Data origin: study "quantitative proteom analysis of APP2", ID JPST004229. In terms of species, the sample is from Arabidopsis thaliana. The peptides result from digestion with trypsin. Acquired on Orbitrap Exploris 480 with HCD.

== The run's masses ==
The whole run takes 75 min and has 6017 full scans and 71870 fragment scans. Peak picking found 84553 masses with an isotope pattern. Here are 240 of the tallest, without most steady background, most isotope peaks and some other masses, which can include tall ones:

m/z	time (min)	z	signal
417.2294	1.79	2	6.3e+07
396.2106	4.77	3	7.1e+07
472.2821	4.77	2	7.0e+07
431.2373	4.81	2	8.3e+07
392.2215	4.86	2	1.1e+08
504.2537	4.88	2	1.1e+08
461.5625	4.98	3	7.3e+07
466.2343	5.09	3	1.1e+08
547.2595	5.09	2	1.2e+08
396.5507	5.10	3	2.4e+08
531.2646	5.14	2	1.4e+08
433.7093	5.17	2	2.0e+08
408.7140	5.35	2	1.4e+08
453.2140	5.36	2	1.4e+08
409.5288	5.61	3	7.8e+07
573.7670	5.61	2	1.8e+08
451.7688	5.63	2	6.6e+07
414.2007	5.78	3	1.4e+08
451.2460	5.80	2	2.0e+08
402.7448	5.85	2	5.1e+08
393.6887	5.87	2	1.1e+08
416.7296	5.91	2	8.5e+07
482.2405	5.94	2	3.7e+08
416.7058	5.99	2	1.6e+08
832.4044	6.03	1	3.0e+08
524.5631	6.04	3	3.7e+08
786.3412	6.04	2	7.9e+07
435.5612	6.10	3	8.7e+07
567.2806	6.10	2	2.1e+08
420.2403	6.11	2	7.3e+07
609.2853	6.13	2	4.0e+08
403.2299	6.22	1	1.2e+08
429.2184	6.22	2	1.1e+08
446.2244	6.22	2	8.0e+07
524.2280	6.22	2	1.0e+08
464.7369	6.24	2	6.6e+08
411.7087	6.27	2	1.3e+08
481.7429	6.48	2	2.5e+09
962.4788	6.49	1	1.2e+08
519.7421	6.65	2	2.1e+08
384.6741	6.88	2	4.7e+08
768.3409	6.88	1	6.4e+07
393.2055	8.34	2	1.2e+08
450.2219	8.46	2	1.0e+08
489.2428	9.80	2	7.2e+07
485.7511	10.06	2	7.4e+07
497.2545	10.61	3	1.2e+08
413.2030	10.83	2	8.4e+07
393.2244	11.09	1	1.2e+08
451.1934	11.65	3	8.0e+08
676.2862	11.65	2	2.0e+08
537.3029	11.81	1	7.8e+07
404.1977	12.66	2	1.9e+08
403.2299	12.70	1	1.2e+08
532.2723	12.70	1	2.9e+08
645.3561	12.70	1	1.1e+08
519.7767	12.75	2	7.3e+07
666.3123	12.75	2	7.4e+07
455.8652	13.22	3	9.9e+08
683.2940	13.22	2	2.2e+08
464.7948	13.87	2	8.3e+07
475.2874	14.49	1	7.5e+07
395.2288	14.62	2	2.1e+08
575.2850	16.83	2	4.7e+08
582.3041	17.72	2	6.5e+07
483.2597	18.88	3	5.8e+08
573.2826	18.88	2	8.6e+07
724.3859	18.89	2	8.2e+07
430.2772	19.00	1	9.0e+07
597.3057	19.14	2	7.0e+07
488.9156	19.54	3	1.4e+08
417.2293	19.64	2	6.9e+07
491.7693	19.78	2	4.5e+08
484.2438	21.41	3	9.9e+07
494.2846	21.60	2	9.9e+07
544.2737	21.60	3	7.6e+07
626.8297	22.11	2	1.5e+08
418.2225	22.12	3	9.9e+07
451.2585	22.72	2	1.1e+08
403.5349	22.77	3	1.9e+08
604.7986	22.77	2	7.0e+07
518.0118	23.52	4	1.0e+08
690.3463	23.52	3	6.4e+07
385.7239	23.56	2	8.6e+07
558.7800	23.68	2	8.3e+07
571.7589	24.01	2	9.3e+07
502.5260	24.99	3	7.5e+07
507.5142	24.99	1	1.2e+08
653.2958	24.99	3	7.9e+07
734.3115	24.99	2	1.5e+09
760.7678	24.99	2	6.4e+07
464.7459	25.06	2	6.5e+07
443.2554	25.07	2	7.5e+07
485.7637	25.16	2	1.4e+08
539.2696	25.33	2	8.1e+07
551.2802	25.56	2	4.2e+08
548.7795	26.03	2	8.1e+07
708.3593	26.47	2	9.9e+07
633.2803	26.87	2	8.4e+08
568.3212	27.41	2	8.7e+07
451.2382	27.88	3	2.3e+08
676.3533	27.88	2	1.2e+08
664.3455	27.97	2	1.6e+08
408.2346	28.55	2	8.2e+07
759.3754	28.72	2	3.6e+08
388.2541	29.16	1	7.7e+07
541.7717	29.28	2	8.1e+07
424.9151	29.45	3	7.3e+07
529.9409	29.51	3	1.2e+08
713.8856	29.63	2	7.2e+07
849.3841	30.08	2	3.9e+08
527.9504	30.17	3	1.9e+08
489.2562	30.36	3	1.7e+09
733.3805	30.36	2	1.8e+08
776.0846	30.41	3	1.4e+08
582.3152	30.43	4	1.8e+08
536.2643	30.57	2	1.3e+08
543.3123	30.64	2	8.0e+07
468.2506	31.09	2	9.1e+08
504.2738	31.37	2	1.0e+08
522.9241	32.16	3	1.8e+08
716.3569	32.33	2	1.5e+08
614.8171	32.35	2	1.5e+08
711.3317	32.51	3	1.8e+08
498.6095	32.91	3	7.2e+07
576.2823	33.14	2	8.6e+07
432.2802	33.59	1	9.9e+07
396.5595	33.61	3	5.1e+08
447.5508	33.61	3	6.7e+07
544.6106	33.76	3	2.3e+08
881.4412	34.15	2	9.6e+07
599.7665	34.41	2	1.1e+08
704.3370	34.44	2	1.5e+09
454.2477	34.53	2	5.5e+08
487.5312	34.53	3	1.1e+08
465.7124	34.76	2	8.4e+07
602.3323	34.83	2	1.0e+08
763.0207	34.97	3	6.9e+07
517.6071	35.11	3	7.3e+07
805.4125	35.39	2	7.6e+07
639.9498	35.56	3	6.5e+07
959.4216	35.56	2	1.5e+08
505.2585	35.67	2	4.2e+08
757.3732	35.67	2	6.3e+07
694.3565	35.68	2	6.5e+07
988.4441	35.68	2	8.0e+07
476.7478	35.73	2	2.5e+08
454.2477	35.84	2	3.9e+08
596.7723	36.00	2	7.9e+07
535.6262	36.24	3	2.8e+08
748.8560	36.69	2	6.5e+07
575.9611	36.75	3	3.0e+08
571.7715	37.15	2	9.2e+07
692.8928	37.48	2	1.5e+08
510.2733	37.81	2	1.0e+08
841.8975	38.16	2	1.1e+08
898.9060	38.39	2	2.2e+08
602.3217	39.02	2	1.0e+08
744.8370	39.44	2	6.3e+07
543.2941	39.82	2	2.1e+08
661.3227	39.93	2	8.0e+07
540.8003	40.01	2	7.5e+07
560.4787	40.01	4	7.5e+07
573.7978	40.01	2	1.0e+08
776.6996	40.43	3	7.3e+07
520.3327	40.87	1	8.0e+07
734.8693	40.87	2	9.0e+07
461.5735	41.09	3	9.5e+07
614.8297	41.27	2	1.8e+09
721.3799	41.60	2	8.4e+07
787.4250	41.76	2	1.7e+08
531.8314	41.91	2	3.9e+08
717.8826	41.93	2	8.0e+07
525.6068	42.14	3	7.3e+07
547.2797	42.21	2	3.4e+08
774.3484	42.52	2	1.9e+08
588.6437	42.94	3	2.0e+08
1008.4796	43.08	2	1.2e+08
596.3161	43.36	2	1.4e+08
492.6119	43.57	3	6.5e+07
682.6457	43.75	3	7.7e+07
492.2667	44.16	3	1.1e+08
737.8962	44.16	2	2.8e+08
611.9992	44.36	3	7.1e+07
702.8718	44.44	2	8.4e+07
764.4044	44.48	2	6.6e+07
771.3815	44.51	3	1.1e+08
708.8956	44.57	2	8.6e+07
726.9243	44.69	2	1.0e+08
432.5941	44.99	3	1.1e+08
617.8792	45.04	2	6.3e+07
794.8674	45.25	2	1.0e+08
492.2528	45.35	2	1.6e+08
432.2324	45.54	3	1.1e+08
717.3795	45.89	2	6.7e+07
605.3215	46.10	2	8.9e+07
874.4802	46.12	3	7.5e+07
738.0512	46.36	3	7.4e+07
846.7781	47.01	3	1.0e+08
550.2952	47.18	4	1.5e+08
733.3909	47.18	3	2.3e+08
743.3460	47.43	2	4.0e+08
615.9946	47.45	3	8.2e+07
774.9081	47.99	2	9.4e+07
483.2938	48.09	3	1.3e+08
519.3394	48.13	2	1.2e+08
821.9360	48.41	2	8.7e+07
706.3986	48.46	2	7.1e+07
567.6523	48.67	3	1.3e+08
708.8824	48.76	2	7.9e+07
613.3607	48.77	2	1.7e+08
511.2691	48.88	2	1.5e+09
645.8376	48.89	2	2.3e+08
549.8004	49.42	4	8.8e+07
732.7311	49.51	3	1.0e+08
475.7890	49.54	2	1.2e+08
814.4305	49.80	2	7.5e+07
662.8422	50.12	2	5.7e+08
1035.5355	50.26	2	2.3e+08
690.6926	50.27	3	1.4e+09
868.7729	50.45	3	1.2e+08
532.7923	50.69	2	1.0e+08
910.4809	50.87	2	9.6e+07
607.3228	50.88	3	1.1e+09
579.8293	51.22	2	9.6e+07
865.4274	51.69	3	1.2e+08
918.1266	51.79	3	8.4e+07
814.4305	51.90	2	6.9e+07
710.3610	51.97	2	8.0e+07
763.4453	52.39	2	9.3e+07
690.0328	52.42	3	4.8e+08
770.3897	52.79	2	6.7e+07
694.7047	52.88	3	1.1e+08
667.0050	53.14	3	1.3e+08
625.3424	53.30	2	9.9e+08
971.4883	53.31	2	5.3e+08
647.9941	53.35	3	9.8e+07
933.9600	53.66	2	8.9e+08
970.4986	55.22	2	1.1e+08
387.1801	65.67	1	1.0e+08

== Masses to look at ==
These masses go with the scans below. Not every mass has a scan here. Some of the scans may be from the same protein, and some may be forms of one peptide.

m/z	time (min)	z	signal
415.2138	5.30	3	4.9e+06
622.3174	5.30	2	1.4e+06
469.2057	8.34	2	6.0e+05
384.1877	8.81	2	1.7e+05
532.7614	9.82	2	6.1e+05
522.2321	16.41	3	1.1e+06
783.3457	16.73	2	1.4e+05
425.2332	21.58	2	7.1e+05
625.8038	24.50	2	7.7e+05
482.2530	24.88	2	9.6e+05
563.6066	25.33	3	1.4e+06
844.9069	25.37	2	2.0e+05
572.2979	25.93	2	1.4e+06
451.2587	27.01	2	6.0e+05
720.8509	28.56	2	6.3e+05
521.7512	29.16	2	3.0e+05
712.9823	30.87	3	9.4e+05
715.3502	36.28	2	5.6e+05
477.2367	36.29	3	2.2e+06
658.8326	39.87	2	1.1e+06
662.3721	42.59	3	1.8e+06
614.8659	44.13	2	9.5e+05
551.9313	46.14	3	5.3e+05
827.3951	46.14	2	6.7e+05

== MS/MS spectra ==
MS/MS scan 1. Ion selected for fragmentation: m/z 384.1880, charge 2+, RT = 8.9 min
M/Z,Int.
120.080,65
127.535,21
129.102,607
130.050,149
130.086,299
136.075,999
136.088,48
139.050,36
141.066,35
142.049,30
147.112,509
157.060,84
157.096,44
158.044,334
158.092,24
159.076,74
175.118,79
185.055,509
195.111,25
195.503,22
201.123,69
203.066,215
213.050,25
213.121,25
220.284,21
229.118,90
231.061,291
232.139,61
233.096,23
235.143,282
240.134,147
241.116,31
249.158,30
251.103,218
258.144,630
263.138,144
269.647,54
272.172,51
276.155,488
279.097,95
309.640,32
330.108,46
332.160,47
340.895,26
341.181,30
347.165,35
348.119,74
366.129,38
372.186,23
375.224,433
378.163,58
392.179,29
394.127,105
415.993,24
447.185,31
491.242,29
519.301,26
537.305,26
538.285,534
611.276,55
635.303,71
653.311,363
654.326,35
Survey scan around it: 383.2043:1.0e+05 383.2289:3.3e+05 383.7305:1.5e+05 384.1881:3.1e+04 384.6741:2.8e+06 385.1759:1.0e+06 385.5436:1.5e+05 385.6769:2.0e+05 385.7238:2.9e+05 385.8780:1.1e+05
Best hit: GVTYDGR [high]
Peak assignments:
136.08: imm(Y)
258.14: b(3)
129.10: a(2)
240.13: b(3)-H2O
175.12: y(1)
232.14: y(2)
611.28: y(5)
157.10: b(2)
347.17: y(3)
158.09: y(1)-NH3

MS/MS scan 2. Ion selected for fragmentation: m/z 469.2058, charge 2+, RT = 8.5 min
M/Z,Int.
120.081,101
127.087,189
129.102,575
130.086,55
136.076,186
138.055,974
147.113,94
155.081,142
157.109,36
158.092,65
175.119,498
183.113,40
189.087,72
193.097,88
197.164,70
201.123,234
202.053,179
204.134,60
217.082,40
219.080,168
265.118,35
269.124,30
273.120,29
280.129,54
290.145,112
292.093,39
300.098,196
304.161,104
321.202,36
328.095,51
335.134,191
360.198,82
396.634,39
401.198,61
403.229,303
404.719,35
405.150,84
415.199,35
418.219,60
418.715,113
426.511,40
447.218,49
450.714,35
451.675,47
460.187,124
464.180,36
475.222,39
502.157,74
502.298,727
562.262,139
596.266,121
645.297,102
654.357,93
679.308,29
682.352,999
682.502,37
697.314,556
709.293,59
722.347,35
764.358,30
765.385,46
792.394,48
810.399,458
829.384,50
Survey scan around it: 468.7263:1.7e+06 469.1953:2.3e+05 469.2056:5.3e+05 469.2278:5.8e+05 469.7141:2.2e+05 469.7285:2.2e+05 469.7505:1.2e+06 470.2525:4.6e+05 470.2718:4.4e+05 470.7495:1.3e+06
Best hit: DLM(ox)SDANR [high]
Peak assignments:
175.12: y(1)
201.12: a(2)
562.26: y(5)
645.30: y(6)-CH4SO
360.20: y(3)
158.09: y(1)-NH3
709.29: y(6)
475.22: y(4)
157.11: y(1)-H2O
273.12: y(5)-NH3++

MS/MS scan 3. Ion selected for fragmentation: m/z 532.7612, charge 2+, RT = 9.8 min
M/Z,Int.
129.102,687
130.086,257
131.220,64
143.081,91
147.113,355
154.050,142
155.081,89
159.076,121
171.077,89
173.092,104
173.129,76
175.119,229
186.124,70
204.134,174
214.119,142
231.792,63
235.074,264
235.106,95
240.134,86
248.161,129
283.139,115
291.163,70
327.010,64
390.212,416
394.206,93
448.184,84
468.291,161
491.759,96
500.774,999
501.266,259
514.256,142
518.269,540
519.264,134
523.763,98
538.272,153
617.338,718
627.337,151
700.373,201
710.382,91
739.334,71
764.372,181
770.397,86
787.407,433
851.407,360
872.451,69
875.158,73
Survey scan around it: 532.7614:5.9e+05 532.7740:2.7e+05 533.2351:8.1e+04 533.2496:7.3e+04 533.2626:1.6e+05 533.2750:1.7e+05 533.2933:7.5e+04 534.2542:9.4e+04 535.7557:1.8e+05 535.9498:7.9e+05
Best hit: GGVSM(ox)VQGASR [very high]
Peak assignments:
617.34: y(6)
518.27: y(5)
787.41: y(8)-CH4SO
390.21: y(4)
851.41: y(8)
175.12: y(1)
700.37: y(7)-CH4SO
764.37: y(7)
214.12: b(3)
283.14: b(4)-H2O
448.18: b(5)
186.12: a(3)

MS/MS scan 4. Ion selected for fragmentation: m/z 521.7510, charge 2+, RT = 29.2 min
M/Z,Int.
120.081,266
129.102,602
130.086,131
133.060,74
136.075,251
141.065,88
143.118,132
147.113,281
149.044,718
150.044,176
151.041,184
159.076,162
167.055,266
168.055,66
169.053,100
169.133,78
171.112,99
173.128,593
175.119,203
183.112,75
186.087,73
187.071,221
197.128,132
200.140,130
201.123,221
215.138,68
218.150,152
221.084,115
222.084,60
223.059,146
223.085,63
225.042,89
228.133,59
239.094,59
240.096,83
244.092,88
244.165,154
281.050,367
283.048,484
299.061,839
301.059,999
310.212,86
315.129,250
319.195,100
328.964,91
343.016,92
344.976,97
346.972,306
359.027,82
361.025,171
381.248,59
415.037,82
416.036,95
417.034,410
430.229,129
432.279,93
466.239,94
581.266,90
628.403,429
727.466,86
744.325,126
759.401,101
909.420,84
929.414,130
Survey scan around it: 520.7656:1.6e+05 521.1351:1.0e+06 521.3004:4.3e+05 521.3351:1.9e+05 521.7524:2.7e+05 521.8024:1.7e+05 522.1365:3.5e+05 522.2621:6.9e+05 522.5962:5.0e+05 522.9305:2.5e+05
Best hit: LGQYDFSGR [high]
Peak assignments:
120.08: imm(F)
136.08: imm(Y)
175.12: y(1)
143.12: a(2)
929.41: y(8)
744.33: y(6)
171.11: b(2)
466.24: y(4)
581.27: y(5)

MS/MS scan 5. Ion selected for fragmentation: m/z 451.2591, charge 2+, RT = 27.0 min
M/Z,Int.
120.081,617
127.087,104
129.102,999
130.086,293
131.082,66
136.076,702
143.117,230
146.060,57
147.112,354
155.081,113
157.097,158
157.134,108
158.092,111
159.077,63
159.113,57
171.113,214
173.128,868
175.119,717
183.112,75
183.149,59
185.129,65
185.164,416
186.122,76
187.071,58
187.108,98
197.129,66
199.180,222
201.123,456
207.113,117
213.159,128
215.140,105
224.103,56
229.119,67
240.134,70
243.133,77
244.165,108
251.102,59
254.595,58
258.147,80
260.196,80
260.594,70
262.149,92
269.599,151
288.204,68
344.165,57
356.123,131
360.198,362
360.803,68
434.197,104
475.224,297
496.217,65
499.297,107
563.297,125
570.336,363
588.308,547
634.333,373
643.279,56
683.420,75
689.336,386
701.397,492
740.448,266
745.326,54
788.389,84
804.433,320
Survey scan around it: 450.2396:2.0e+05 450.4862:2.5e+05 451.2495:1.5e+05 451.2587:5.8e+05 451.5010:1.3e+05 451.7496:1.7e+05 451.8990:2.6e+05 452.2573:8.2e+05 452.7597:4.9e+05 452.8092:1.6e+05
Best hit: SLIIDGQR [very high]
Peak assignments:
173.13: a(2)
175.12: y(1)
588.31: y(5)
701.40: y(6)
201.12: b(2)
360.20: y(3)
475.22: y(4)
158.09: y(1)-NH3
183.11: b(2)-H2O

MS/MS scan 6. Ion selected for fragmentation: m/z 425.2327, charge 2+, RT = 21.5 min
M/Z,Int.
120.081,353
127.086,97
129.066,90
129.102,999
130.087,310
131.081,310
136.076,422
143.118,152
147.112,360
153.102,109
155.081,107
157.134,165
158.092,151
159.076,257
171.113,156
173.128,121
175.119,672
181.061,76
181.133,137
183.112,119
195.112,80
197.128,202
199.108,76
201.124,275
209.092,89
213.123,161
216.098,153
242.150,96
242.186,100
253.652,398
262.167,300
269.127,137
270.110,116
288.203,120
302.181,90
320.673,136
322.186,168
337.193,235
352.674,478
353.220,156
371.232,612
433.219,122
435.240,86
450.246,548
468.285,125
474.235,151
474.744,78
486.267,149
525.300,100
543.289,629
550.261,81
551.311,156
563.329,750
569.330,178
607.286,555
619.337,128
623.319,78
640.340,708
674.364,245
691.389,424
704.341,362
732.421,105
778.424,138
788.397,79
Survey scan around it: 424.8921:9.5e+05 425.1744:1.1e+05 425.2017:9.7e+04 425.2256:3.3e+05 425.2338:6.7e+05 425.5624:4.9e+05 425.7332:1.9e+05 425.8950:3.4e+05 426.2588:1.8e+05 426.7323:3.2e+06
Best hit: ASQIQFR [very high]
Peak assignments:
563.33: y(4)
175.12: y(1)
450.25: y(3)
691.39: y(5)
120.08: imm(F)
131.08: a(2)
159.08: b(2)
674.36: y(5)-NH3
322.19: y(2)
158.09: y(1)-NH3
778.42: y(6)
269.13: b(3)-H2O
433.22: y(3)-NH3
270.11: b(3)-NH3

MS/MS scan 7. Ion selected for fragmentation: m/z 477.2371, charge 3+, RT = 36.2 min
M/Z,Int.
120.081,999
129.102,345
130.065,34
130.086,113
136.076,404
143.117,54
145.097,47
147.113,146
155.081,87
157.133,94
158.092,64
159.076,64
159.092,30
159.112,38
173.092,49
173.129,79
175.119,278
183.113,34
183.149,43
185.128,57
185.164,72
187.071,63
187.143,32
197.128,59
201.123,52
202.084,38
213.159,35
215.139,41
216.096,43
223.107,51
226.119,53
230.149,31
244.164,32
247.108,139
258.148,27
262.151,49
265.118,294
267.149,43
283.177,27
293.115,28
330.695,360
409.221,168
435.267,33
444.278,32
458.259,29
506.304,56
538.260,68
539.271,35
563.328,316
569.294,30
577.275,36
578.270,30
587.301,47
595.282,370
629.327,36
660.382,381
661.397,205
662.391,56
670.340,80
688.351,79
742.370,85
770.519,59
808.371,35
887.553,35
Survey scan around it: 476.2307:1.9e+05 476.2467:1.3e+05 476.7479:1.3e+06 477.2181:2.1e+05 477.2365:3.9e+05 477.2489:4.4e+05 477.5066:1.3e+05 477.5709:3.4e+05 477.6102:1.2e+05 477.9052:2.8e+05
Best hit: KLDTETFGEFSR [very high]
Peak assignments:
120.08: imm(F)
595.28: y(5)
175.12: y(1)
409.22: y(3)
670.34: b(6)-H2O
688.35: b(6)
538.26: y(4)
158.09: y(1)-NH3
262.15: y(2)
587.30: b(5)
577.28: y(5)-H2O
569.29: b(5)-H2O
458.26: b(4)

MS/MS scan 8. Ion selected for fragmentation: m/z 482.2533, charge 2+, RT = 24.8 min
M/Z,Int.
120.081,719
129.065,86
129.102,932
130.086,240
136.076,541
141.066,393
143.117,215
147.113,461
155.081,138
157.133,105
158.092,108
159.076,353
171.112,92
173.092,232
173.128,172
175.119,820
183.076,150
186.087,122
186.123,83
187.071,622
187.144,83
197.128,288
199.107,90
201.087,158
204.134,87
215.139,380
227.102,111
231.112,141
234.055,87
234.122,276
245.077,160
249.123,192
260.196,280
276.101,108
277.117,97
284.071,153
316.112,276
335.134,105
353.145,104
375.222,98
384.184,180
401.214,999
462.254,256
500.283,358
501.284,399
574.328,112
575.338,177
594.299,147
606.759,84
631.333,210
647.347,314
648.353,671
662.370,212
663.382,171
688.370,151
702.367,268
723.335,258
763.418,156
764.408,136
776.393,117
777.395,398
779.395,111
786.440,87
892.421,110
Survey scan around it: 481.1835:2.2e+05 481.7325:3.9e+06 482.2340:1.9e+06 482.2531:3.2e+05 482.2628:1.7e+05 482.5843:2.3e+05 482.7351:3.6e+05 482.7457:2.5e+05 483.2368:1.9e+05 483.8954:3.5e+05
Best hit: EATSLSDLK [very high]
Peak assignments:
129.10: y(1)-H2O
147.11: y(1)
260.20: y(2)
462.25: y(4)
130.09: y(1)-NH3
173.09: a(2)
662.37: y(6)
575.34: y(5)
201.09: b(2)
763.42: y(7)
183.08: b(2)-H2O
375.22: y(3)
Probable co-eluting peptide: ADEFVPER (2+, m/z 481.73): y(1) 175.12, b(2) 187.07, b(3) 316.11, y(3) 401.21, y(4) 500.28, y(5) 647.35, y(6) 776.39

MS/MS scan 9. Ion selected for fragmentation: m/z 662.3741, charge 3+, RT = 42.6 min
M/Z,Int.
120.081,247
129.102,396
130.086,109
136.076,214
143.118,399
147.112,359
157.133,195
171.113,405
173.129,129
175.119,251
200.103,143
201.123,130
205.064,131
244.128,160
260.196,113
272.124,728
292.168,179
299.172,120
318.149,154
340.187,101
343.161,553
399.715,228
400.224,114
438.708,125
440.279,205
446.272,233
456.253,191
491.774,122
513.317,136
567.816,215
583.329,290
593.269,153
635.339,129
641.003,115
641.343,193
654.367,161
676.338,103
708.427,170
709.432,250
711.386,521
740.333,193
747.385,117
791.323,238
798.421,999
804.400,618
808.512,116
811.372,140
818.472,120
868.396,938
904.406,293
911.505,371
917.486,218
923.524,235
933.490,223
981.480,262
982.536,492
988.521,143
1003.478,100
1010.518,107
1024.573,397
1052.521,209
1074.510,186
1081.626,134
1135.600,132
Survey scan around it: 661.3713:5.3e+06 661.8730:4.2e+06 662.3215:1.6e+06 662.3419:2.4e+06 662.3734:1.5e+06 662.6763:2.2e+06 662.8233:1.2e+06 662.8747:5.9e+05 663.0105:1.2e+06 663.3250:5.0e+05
Best hit: unassigned
A peptide near this m/z would explain some peaks: DGVAIGAFAAM(ox)ER (2+, m/z 662.32): y(1) 175.12, b(3) 272.12, b(4) 343.16, y(5) 593.27, y(7) 811.37, y(8) 868.40, y(9) 981.48, y(10) 1052.52

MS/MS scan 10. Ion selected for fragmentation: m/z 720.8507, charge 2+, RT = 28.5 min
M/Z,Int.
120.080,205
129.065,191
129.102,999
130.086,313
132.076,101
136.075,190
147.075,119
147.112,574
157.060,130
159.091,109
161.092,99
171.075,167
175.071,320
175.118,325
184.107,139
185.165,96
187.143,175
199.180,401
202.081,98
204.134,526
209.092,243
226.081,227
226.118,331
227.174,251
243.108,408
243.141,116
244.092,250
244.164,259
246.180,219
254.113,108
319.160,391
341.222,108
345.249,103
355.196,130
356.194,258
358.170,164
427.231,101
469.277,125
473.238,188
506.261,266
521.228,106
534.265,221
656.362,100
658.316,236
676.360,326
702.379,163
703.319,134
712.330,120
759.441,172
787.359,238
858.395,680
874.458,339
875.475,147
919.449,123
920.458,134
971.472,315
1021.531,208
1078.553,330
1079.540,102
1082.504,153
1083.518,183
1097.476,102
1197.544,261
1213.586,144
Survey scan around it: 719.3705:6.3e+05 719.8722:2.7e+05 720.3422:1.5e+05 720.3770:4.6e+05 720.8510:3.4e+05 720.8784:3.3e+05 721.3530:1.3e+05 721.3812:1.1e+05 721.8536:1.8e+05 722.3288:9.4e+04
Best hit: SSSTGFDNSNVVVK [very high]
Peak assignments:
129.10: y(1)-H2O
147.11: y(1)
874.46: y(8)
1078.55: y(10)
175.07: b(2)
130.09: y(1)-NH3
244.09: b(3)-H2O
246.18: y(2)
1021.53: y(9)
120.08: imm(F)
759.44: y(7)
157.06: b(2)-H2O
147.08: a(2)
345.25: y(3)

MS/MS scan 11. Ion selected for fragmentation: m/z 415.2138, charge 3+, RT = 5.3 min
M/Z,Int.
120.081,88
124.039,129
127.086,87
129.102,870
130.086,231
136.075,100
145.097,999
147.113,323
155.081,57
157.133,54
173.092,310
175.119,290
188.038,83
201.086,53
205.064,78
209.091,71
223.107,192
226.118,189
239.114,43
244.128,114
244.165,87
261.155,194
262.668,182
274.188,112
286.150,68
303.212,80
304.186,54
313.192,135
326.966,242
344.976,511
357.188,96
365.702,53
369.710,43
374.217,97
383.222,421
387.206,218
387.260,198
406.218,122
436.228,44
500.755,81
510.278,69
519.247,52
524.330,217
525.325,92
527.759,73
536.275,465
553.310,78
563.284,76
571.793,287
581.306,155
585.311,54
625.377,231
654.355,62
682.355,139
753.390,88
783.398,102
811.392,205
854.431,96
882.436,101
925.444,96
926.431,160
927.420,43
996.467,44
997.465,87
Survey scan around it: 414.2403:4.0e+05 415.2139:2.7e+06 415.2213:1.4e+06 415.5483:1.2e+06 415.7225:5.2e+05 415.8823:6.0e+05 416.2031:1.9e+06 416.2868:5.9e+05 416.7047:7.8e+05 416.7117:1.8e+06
Best hit: TAAERPVEENK [very high]
Peak assignments:
145.10: a(2)
129.10: y(1)-H2O
536.28: y(9)++
147.11: y(1)
173.09: b(2)
571.79: y(10)++
130.09: y(1)-NH3
261.16: y(2)
226.12: b(3)-H2O
244.13: b(3)
854.43: b(8)
357.19: internal AER
500.76: y(8)++
563.28: y(10)-NH3++
527.76: y(9)-NH3++
155.08: b(2)-H2O

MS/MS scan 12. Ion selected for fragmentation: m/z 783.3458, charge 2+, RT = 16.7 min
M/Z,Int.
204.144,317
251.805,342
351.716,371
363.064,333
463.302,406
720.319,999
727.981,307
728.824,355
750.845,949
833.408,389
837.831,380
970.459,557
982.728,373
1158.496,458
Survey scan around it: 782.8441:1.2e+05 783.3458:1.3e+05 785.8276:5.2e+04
Best hit: M(ox)FNGEHINSTENR with an M+1 precursor [high]
Peak assignments:
720.32: y(6)
750.85: prec-CH4SO++
970.46: y(8)
833.41: y(7)

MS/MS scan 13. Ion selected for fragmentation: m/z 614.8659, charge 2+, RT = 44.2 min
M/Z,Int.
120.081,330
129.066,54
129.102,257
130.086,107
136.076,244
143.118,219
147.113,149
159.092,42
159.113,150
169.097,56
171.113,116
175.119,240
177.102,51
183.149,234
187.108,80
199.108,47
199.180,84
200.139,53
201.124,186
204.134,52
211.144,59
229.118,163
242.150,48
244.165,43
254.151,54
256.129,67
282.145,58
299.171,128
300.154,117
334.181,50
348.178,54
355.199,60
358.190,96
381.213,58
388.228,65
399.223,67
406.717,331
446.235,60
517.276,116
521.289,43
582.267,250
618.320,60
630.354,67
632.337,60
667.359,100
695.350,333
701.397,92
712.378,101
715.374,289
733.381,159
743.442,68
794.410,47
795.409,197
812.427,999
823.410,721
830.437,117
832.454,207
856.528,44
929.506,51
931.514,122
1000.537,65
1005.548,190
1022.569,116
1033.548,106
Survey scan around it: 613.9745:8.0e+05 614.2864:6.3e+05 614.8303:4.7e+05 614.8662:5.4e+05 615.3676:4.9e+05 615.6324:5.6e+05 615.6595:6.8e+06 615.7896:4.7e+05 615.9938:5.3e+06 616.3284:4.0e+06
Best hit: SVSVILLAGGQGK [high]
Peak assignments:
129.10: y(1)-H2O
159.11: a(2)
147.11: y(1)
517.28: y(6)
130.09: y(1)-NH3
187.11: b(2)
743.44: y(8)
256.13: b(3)-H2O
630.35: y(7)
446.24: y(5)
355.20: b(4)-H2O
169.10: b(2)-H2O
204.13: y(2)
856.53: y(9)
Probable co-eluting peptide: DLAVEGNEIIR (2+, m/z 614.83): y(1) 175.12, b(2) 229.12, b(3) 300.15, b(4) 399.22, y(6) 701.40, y(7) 830.44, y(8) 929.51, y(9) 1000.54

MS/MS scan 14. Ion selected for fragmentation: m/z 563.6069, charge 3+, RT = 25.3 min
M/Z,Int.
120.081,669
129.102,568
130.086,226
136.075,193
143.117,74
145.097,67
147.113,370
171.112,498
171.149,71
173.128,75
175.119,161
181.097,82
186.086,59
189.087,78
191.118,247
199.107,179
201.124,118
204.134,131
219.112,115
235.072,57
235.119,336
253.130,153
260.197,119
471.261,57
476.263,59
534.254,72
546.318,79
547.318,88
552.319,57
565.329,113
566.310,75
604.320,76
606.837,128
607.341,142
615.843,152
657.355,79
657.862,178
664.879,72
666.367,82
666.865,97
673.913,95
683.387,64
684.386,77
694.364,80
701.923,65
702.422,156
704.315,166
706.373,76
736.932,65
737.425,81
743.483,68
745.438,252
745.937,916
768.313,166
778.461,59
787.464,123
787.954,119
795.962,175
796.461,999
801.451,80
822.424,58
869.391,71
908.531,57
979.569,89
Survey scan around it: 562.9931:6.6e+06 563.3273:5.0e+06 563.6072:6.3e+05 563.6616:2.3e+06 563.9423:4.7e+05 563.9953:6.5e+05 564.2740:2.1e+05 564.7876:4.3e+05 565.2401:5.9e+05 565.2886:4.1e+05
Best hit: FAPHIQQVSM(ox)ESNGK [very high]
Peak assignments:
120.08: imm(F)
129.10: y(1)-H2O
147.11: y(1)
191.12: a(2)
130.09: y(1)-NH3
704.32: y(7)-CH4SO
768.31: y(7)
204.13: y(2)
219.11: b(2)
666.37: a(6)
694.36: b(6)
604.32: internal PHIQQ
566.31: b(5)
534.25: y(5)
476.26: internal PHIQ
822.42: b(7)

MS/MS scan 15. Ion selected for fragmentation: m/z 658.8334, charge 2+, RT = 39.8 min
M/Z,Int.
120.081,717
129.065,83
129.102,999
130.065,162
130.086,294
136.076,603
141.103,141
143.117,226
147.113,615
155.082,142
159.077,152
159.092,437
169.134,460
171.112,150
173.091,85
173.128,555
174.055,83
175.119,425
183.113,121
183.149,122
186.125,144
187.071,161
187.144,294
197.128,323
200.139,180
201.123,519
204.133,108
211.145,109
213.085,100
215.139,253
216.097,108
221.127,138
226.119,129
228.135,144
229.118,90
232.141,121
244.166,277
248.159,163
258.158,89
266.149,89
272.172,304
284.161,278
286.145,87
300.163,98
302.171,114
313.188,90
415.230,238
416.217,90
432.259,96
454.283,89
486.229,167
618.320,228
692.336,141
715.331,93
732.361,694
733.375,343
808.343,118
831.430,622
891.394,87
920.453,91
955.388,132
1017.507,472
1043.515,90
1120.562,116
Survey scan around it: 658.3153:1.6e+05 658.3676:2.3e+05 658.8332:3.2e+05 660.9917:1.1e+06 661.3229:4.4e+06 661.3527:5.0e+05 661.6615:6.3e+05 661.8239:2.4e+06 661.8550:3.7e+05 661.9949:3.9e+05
Best hit: GEIWVNGESIGR [very high]
Peak assignments:
732.36: y(7)
831.43: y(8)
1017.51: y(9)
159.09: imm(W)
175.12: y(1)
415.23: y(4)-NH3
618.32: y(6)
486.23: b(4)
187.07: b(2)
159.08: a(2)
232.14: y(2)
432.26: y(4)
715.33: y(7)-NH3
416.22: y(8)++

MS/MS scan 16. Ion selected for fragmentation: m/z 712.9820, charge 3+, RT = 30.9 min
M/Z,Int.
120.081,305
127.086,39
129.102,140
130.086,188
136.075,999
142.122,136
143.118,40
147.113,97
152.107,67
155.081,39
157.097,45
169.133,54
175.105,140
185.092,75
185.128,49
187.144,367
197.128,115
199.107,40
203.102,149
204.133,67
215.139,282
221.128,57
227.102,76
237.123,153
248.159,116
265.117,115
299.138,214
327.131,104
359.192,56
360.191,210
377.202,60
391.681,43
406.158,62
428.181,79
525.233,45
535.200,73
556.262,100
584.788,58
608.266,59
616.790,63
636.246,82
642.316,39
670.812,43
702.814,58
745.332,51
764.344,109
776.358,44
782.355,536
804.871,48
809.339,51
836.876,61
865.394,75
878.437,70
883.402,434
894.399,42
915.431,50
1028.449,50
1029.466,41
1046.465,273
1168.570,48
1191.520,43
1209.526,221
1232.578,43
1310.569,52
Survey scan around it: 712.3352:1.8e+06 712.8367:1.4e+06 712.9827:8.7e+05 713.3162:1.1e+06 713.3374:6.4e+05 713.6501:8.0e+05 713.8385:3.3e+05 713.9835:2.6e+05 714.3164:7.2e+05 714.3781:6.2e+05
Best hit: TTFDGPNGDGPVGLHM(ox)SSM(ox)GK [high]
Peak assignments:
120.08: imm(F)
130.09: y(1)-NH3
203.10: b(2)
129.10: y(1)-H2O
175.11: a(2)
147.11: y(1)
185.09: b(2)-H2O
204.13: y(2)
616.79: y(12)++
836.88: y(17)++
608.27: y(6)-CH4SO
584.79: y(12)-CH4SO++
702.81: y(14)++
809.34: y(7)
745.33: y(7)-CH4SO
915.43: y(9)-CH4SO
1168.57: y(12)-CH4SO
804.87: y(17)-CH4SO++
525.23: y(5)
1232.58: y(12)
670.81: y(14)-CH4SO++
894.40: y(18)++

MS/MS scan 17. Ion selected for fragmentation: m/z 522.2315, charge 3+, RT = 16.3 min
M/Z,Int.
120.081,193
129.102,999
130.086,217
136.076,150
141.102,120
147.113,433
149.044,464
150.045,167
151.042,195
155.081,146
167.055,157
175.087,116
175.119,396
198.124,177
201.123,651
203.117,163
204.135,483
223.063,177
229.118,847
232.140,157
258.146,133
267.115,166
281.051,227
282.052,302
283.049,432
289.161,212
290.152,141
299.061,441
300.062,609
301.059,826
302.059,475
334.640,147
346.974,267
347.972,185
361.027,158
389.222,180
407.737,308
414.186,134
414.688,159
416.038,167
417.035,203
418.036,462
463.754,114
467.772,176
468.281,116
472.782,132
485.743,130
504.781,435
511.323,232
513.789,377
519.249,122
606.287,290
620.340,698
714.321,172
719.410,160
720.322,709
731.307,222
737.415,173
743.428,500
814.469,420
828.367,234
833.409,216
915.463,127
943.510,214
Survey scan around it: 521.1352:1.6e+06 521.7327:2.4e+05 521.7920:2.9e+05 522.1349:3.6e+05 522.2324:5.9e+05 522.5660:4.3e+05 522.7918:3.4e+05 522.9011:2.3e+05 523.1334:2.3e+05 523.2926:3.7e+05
Best hit: M(ox)FNGEHINSTENR [high]
Peak assignments:
720.32: y(6)
175.12: y(1)
606.29: y(5)
833.41: y(7)
289.16: y(2)
120.08: imm(F)
267.12: a(2)
414.19: b(7)-H2O++
485.74: y(8)++
519.25: y(4)

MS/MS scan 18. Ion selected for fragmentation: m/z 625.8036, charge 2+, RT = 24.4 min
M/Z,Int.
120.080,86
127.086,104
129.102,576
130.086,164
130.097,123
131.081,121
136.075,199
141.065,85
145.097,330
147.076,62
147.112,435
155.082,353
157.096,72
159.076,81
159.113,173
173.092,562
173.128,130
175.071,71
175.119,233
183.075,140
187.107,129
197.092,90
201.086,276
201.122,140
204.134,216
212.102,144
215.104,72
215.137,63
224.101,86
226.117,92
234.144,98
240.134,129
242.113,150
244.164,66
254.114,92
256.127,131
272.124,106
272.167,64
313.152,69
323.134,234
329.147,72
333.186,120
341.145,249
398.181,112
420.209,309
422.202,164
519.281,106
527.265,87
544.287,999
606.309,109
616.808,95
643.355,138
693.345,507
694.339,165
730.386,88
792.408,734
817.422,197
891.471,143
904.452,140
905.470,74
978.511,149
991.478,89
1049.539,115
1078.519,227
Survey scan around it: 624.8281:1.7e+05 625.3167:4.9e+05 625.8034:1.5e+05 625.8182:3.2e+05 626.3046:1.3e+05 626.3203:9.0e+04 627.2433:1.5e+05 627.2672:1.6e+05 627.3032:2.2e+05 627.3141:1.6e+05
Best hit: ATSSSSSVPNWK [very high]
Peak assignments:
544.29: y(4)
129.10: y(1)-H2O
173.09: b(2)
147.11: y(1)
155.08: b(2)-H2O
145.10: a(2)
1078.52: y(10)
817.42: y(7)
130.09: y(1)-NH3
242.11: b(3)-H2O
904.45: y(8)
643.36: y(5)
398.18: internal PNW
991.48: y(9)
730.39: y(6)
527.27: y(4)-NH3
329.15: b(4)-H2O

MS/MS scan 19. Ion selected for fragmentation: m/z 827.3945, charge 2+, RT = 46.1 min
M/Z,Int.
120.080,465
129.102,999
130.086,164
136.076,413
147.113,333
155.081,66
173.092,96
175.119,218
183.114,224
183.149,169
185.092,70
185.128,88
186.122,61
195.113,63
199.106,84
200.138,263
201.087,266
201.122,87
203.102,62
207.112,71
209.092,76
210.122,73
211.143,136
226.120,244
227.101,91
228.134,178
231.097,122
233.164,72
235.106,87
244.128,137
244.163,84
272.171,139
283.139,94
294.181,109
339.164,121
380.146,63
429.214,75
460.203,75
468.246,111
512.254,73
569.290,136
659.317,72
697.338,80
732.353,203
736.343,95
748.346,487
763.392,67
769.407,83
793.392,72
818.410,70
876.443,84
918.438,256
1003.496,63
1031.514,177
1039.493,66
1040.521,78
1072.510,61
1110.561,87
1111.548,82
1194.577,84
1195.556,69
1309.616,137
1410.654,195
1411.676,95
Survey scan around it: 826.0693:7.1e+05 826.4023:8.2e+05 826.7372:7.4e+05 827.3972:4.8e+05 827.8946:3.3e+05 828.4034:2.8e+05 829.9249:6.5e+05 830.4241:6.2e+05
Best hit: DKTDYLWYTSSFK [very high]
Peak assignments:
129.10: y(1)-H2O
120.08: imm(F)
136.08: imm(Y)
147.11: y(1)
918.44: y(7)
226.12: b(2)-H2O
732.35: y(6)
1410.65: y(11)
1031.51: y(8)
130.09: y(1)-NH3
1309.62: y(10)
244.13: b(2)
569.29: y(5)
468.25: y(4)
294.18: y(2)
736.34: b(6)
227.10: b(2)-NH3
1194.58: y(9)
460.20: b(4)
380.15: internal TDY

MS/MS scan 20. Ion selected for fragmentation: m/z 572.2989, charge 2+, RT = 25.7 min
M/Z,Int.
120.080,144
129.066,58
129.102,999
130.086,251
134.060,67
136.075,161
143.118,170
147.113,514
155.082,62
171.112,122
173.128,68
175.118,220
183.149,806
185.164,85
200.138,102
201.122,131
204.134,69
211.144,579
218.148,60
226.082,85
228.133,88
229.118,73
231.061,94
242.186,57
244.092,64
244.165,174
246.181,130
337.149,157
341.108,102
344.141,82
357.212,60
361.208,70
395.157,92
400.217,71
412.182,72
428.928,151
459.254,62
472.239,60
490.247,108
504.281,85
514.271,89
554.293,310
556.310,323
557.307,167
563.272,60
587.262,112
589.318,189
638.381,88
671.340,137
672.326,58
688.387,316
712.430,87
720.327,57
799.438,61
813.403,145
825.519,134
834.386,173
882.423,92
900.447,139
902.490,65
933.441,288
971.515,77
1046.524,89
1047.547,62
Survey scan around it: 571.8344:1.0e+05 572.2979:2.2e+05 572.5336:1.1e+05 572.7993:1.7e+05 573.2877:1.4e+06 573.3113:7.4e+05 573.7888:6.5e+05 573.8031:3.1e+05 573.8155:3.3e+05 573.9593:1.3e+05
Best hit: PLVNTEDVEK [high]
Peak assignments:
129.10: y(1)-H2O
183.15: a(2)
211.14: b(2)
147.11: y(1)
933.44: y(8)
130.09: y(1)-NH3
834.39: y(7)
490.25: y(4)
1046.52: y(9)
344.14: internal EDV
472.24: y(4)-H2O
357.21: y(3)-H2O
720.33: y(6)

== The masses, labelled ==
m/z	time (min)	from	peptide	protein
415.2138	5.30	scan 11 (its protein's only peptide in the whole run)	TAAERPVEENK	At1g07790 (rests on one peptide)
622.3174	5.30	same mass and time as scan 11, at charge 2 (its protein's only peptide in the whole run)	TAAERPVEENK	At1g07790 (rests on one peptide)
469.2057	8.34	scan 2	DLM(ox)SDANR	PGIC
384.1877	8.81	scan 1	GVTYDGR	BGAL6
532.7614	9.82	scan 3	GGVSM(ox)VQGASR	NAD(P)-binding Rossmann-fold superfamily protein (A0A1P8B7H4)
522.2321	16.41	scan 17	M(ox)FNGEHINSTENR	PGIC
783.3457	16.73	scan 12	M(ox)FNGEHINSTENR with an M+1 precursor	PGIC
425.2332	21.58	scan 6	ASQIQFR	BGAL6
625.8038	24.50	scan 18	ATSSSSSVPNWK	NAD(P)-binding Rossmann-fold superfamily protein (A0A1P8B7H4)
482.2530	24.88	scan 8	EATSLSDLK	NAD(P)-binding Rossmann-fold superfamily protein (A0A1P8B7H4)
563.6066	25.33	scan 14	FAPHIQQVSM(ox)ESNGK	PGIC
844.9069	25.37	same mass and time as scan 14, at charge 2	FAPHIQQVSM(ox)ESNGK	PGIC
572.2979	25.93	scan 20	PLVNTEDVEK	ISPD
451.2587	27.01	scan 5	SLIIDGQR	BGAL6
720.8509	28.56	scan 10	SSSTGFDNSNVVVK	ISPD
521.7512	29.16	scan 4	LGQYDFSGR	BGAL6
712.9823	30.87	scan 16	TTFDGPNGDGPVGLHM(ox)SSM(ox)GK	BGAL6
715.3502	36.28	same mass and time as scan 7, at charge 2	KLDTETFGEFSR	DCP5
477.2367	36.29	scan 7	KLDTETFGEFSR	DCP5
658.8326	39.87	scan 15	GEIWVNGESIGR	BGAL6
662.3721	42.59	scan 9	unassigned	-
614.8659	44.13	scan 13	SVSVILLAGGQGK	ISPD
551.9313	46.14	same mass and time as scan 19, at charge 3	DKTDYLWYTSSFK	BGAL6
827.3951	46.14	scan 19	DKTDYLWYTSSFK	BGAL6

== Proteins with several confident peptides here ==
- Scans 1, 4, 5, 6, 15, 16 and 19: 7 peptides of Beta-galactosidase 6 (BGAL6, Q9FFN4). These scans cover residues 31-45, 91-99, 389-395, 472-484 and 624-656 of its 718 residues.
- Scans 2, 12, 14 and 17: 3 peptides of Glucose-6-phosphate isomerase, cytosolic (PGIC, P34795). These scans cover residues 31-38, 82-94 and 351-365 of its 560 residues.
- Scans 3, 8 and 18: 3 peptides of NAD(P)-binding Rossmann-fold superfamily protein (At4g20750, A0A1P8B7H4). These scans cover residues 51-73 and 101-109 of its 318 residues.
- Scans 10, 13 and 20: 3 peptides of 2-C-methyl-D-erythritol 4-phosphate cytidylyltransferase, chloroplastic (ISPD, P69834). These scans cover residues 62-75, 78-90 and 183-192 of its 302 residues.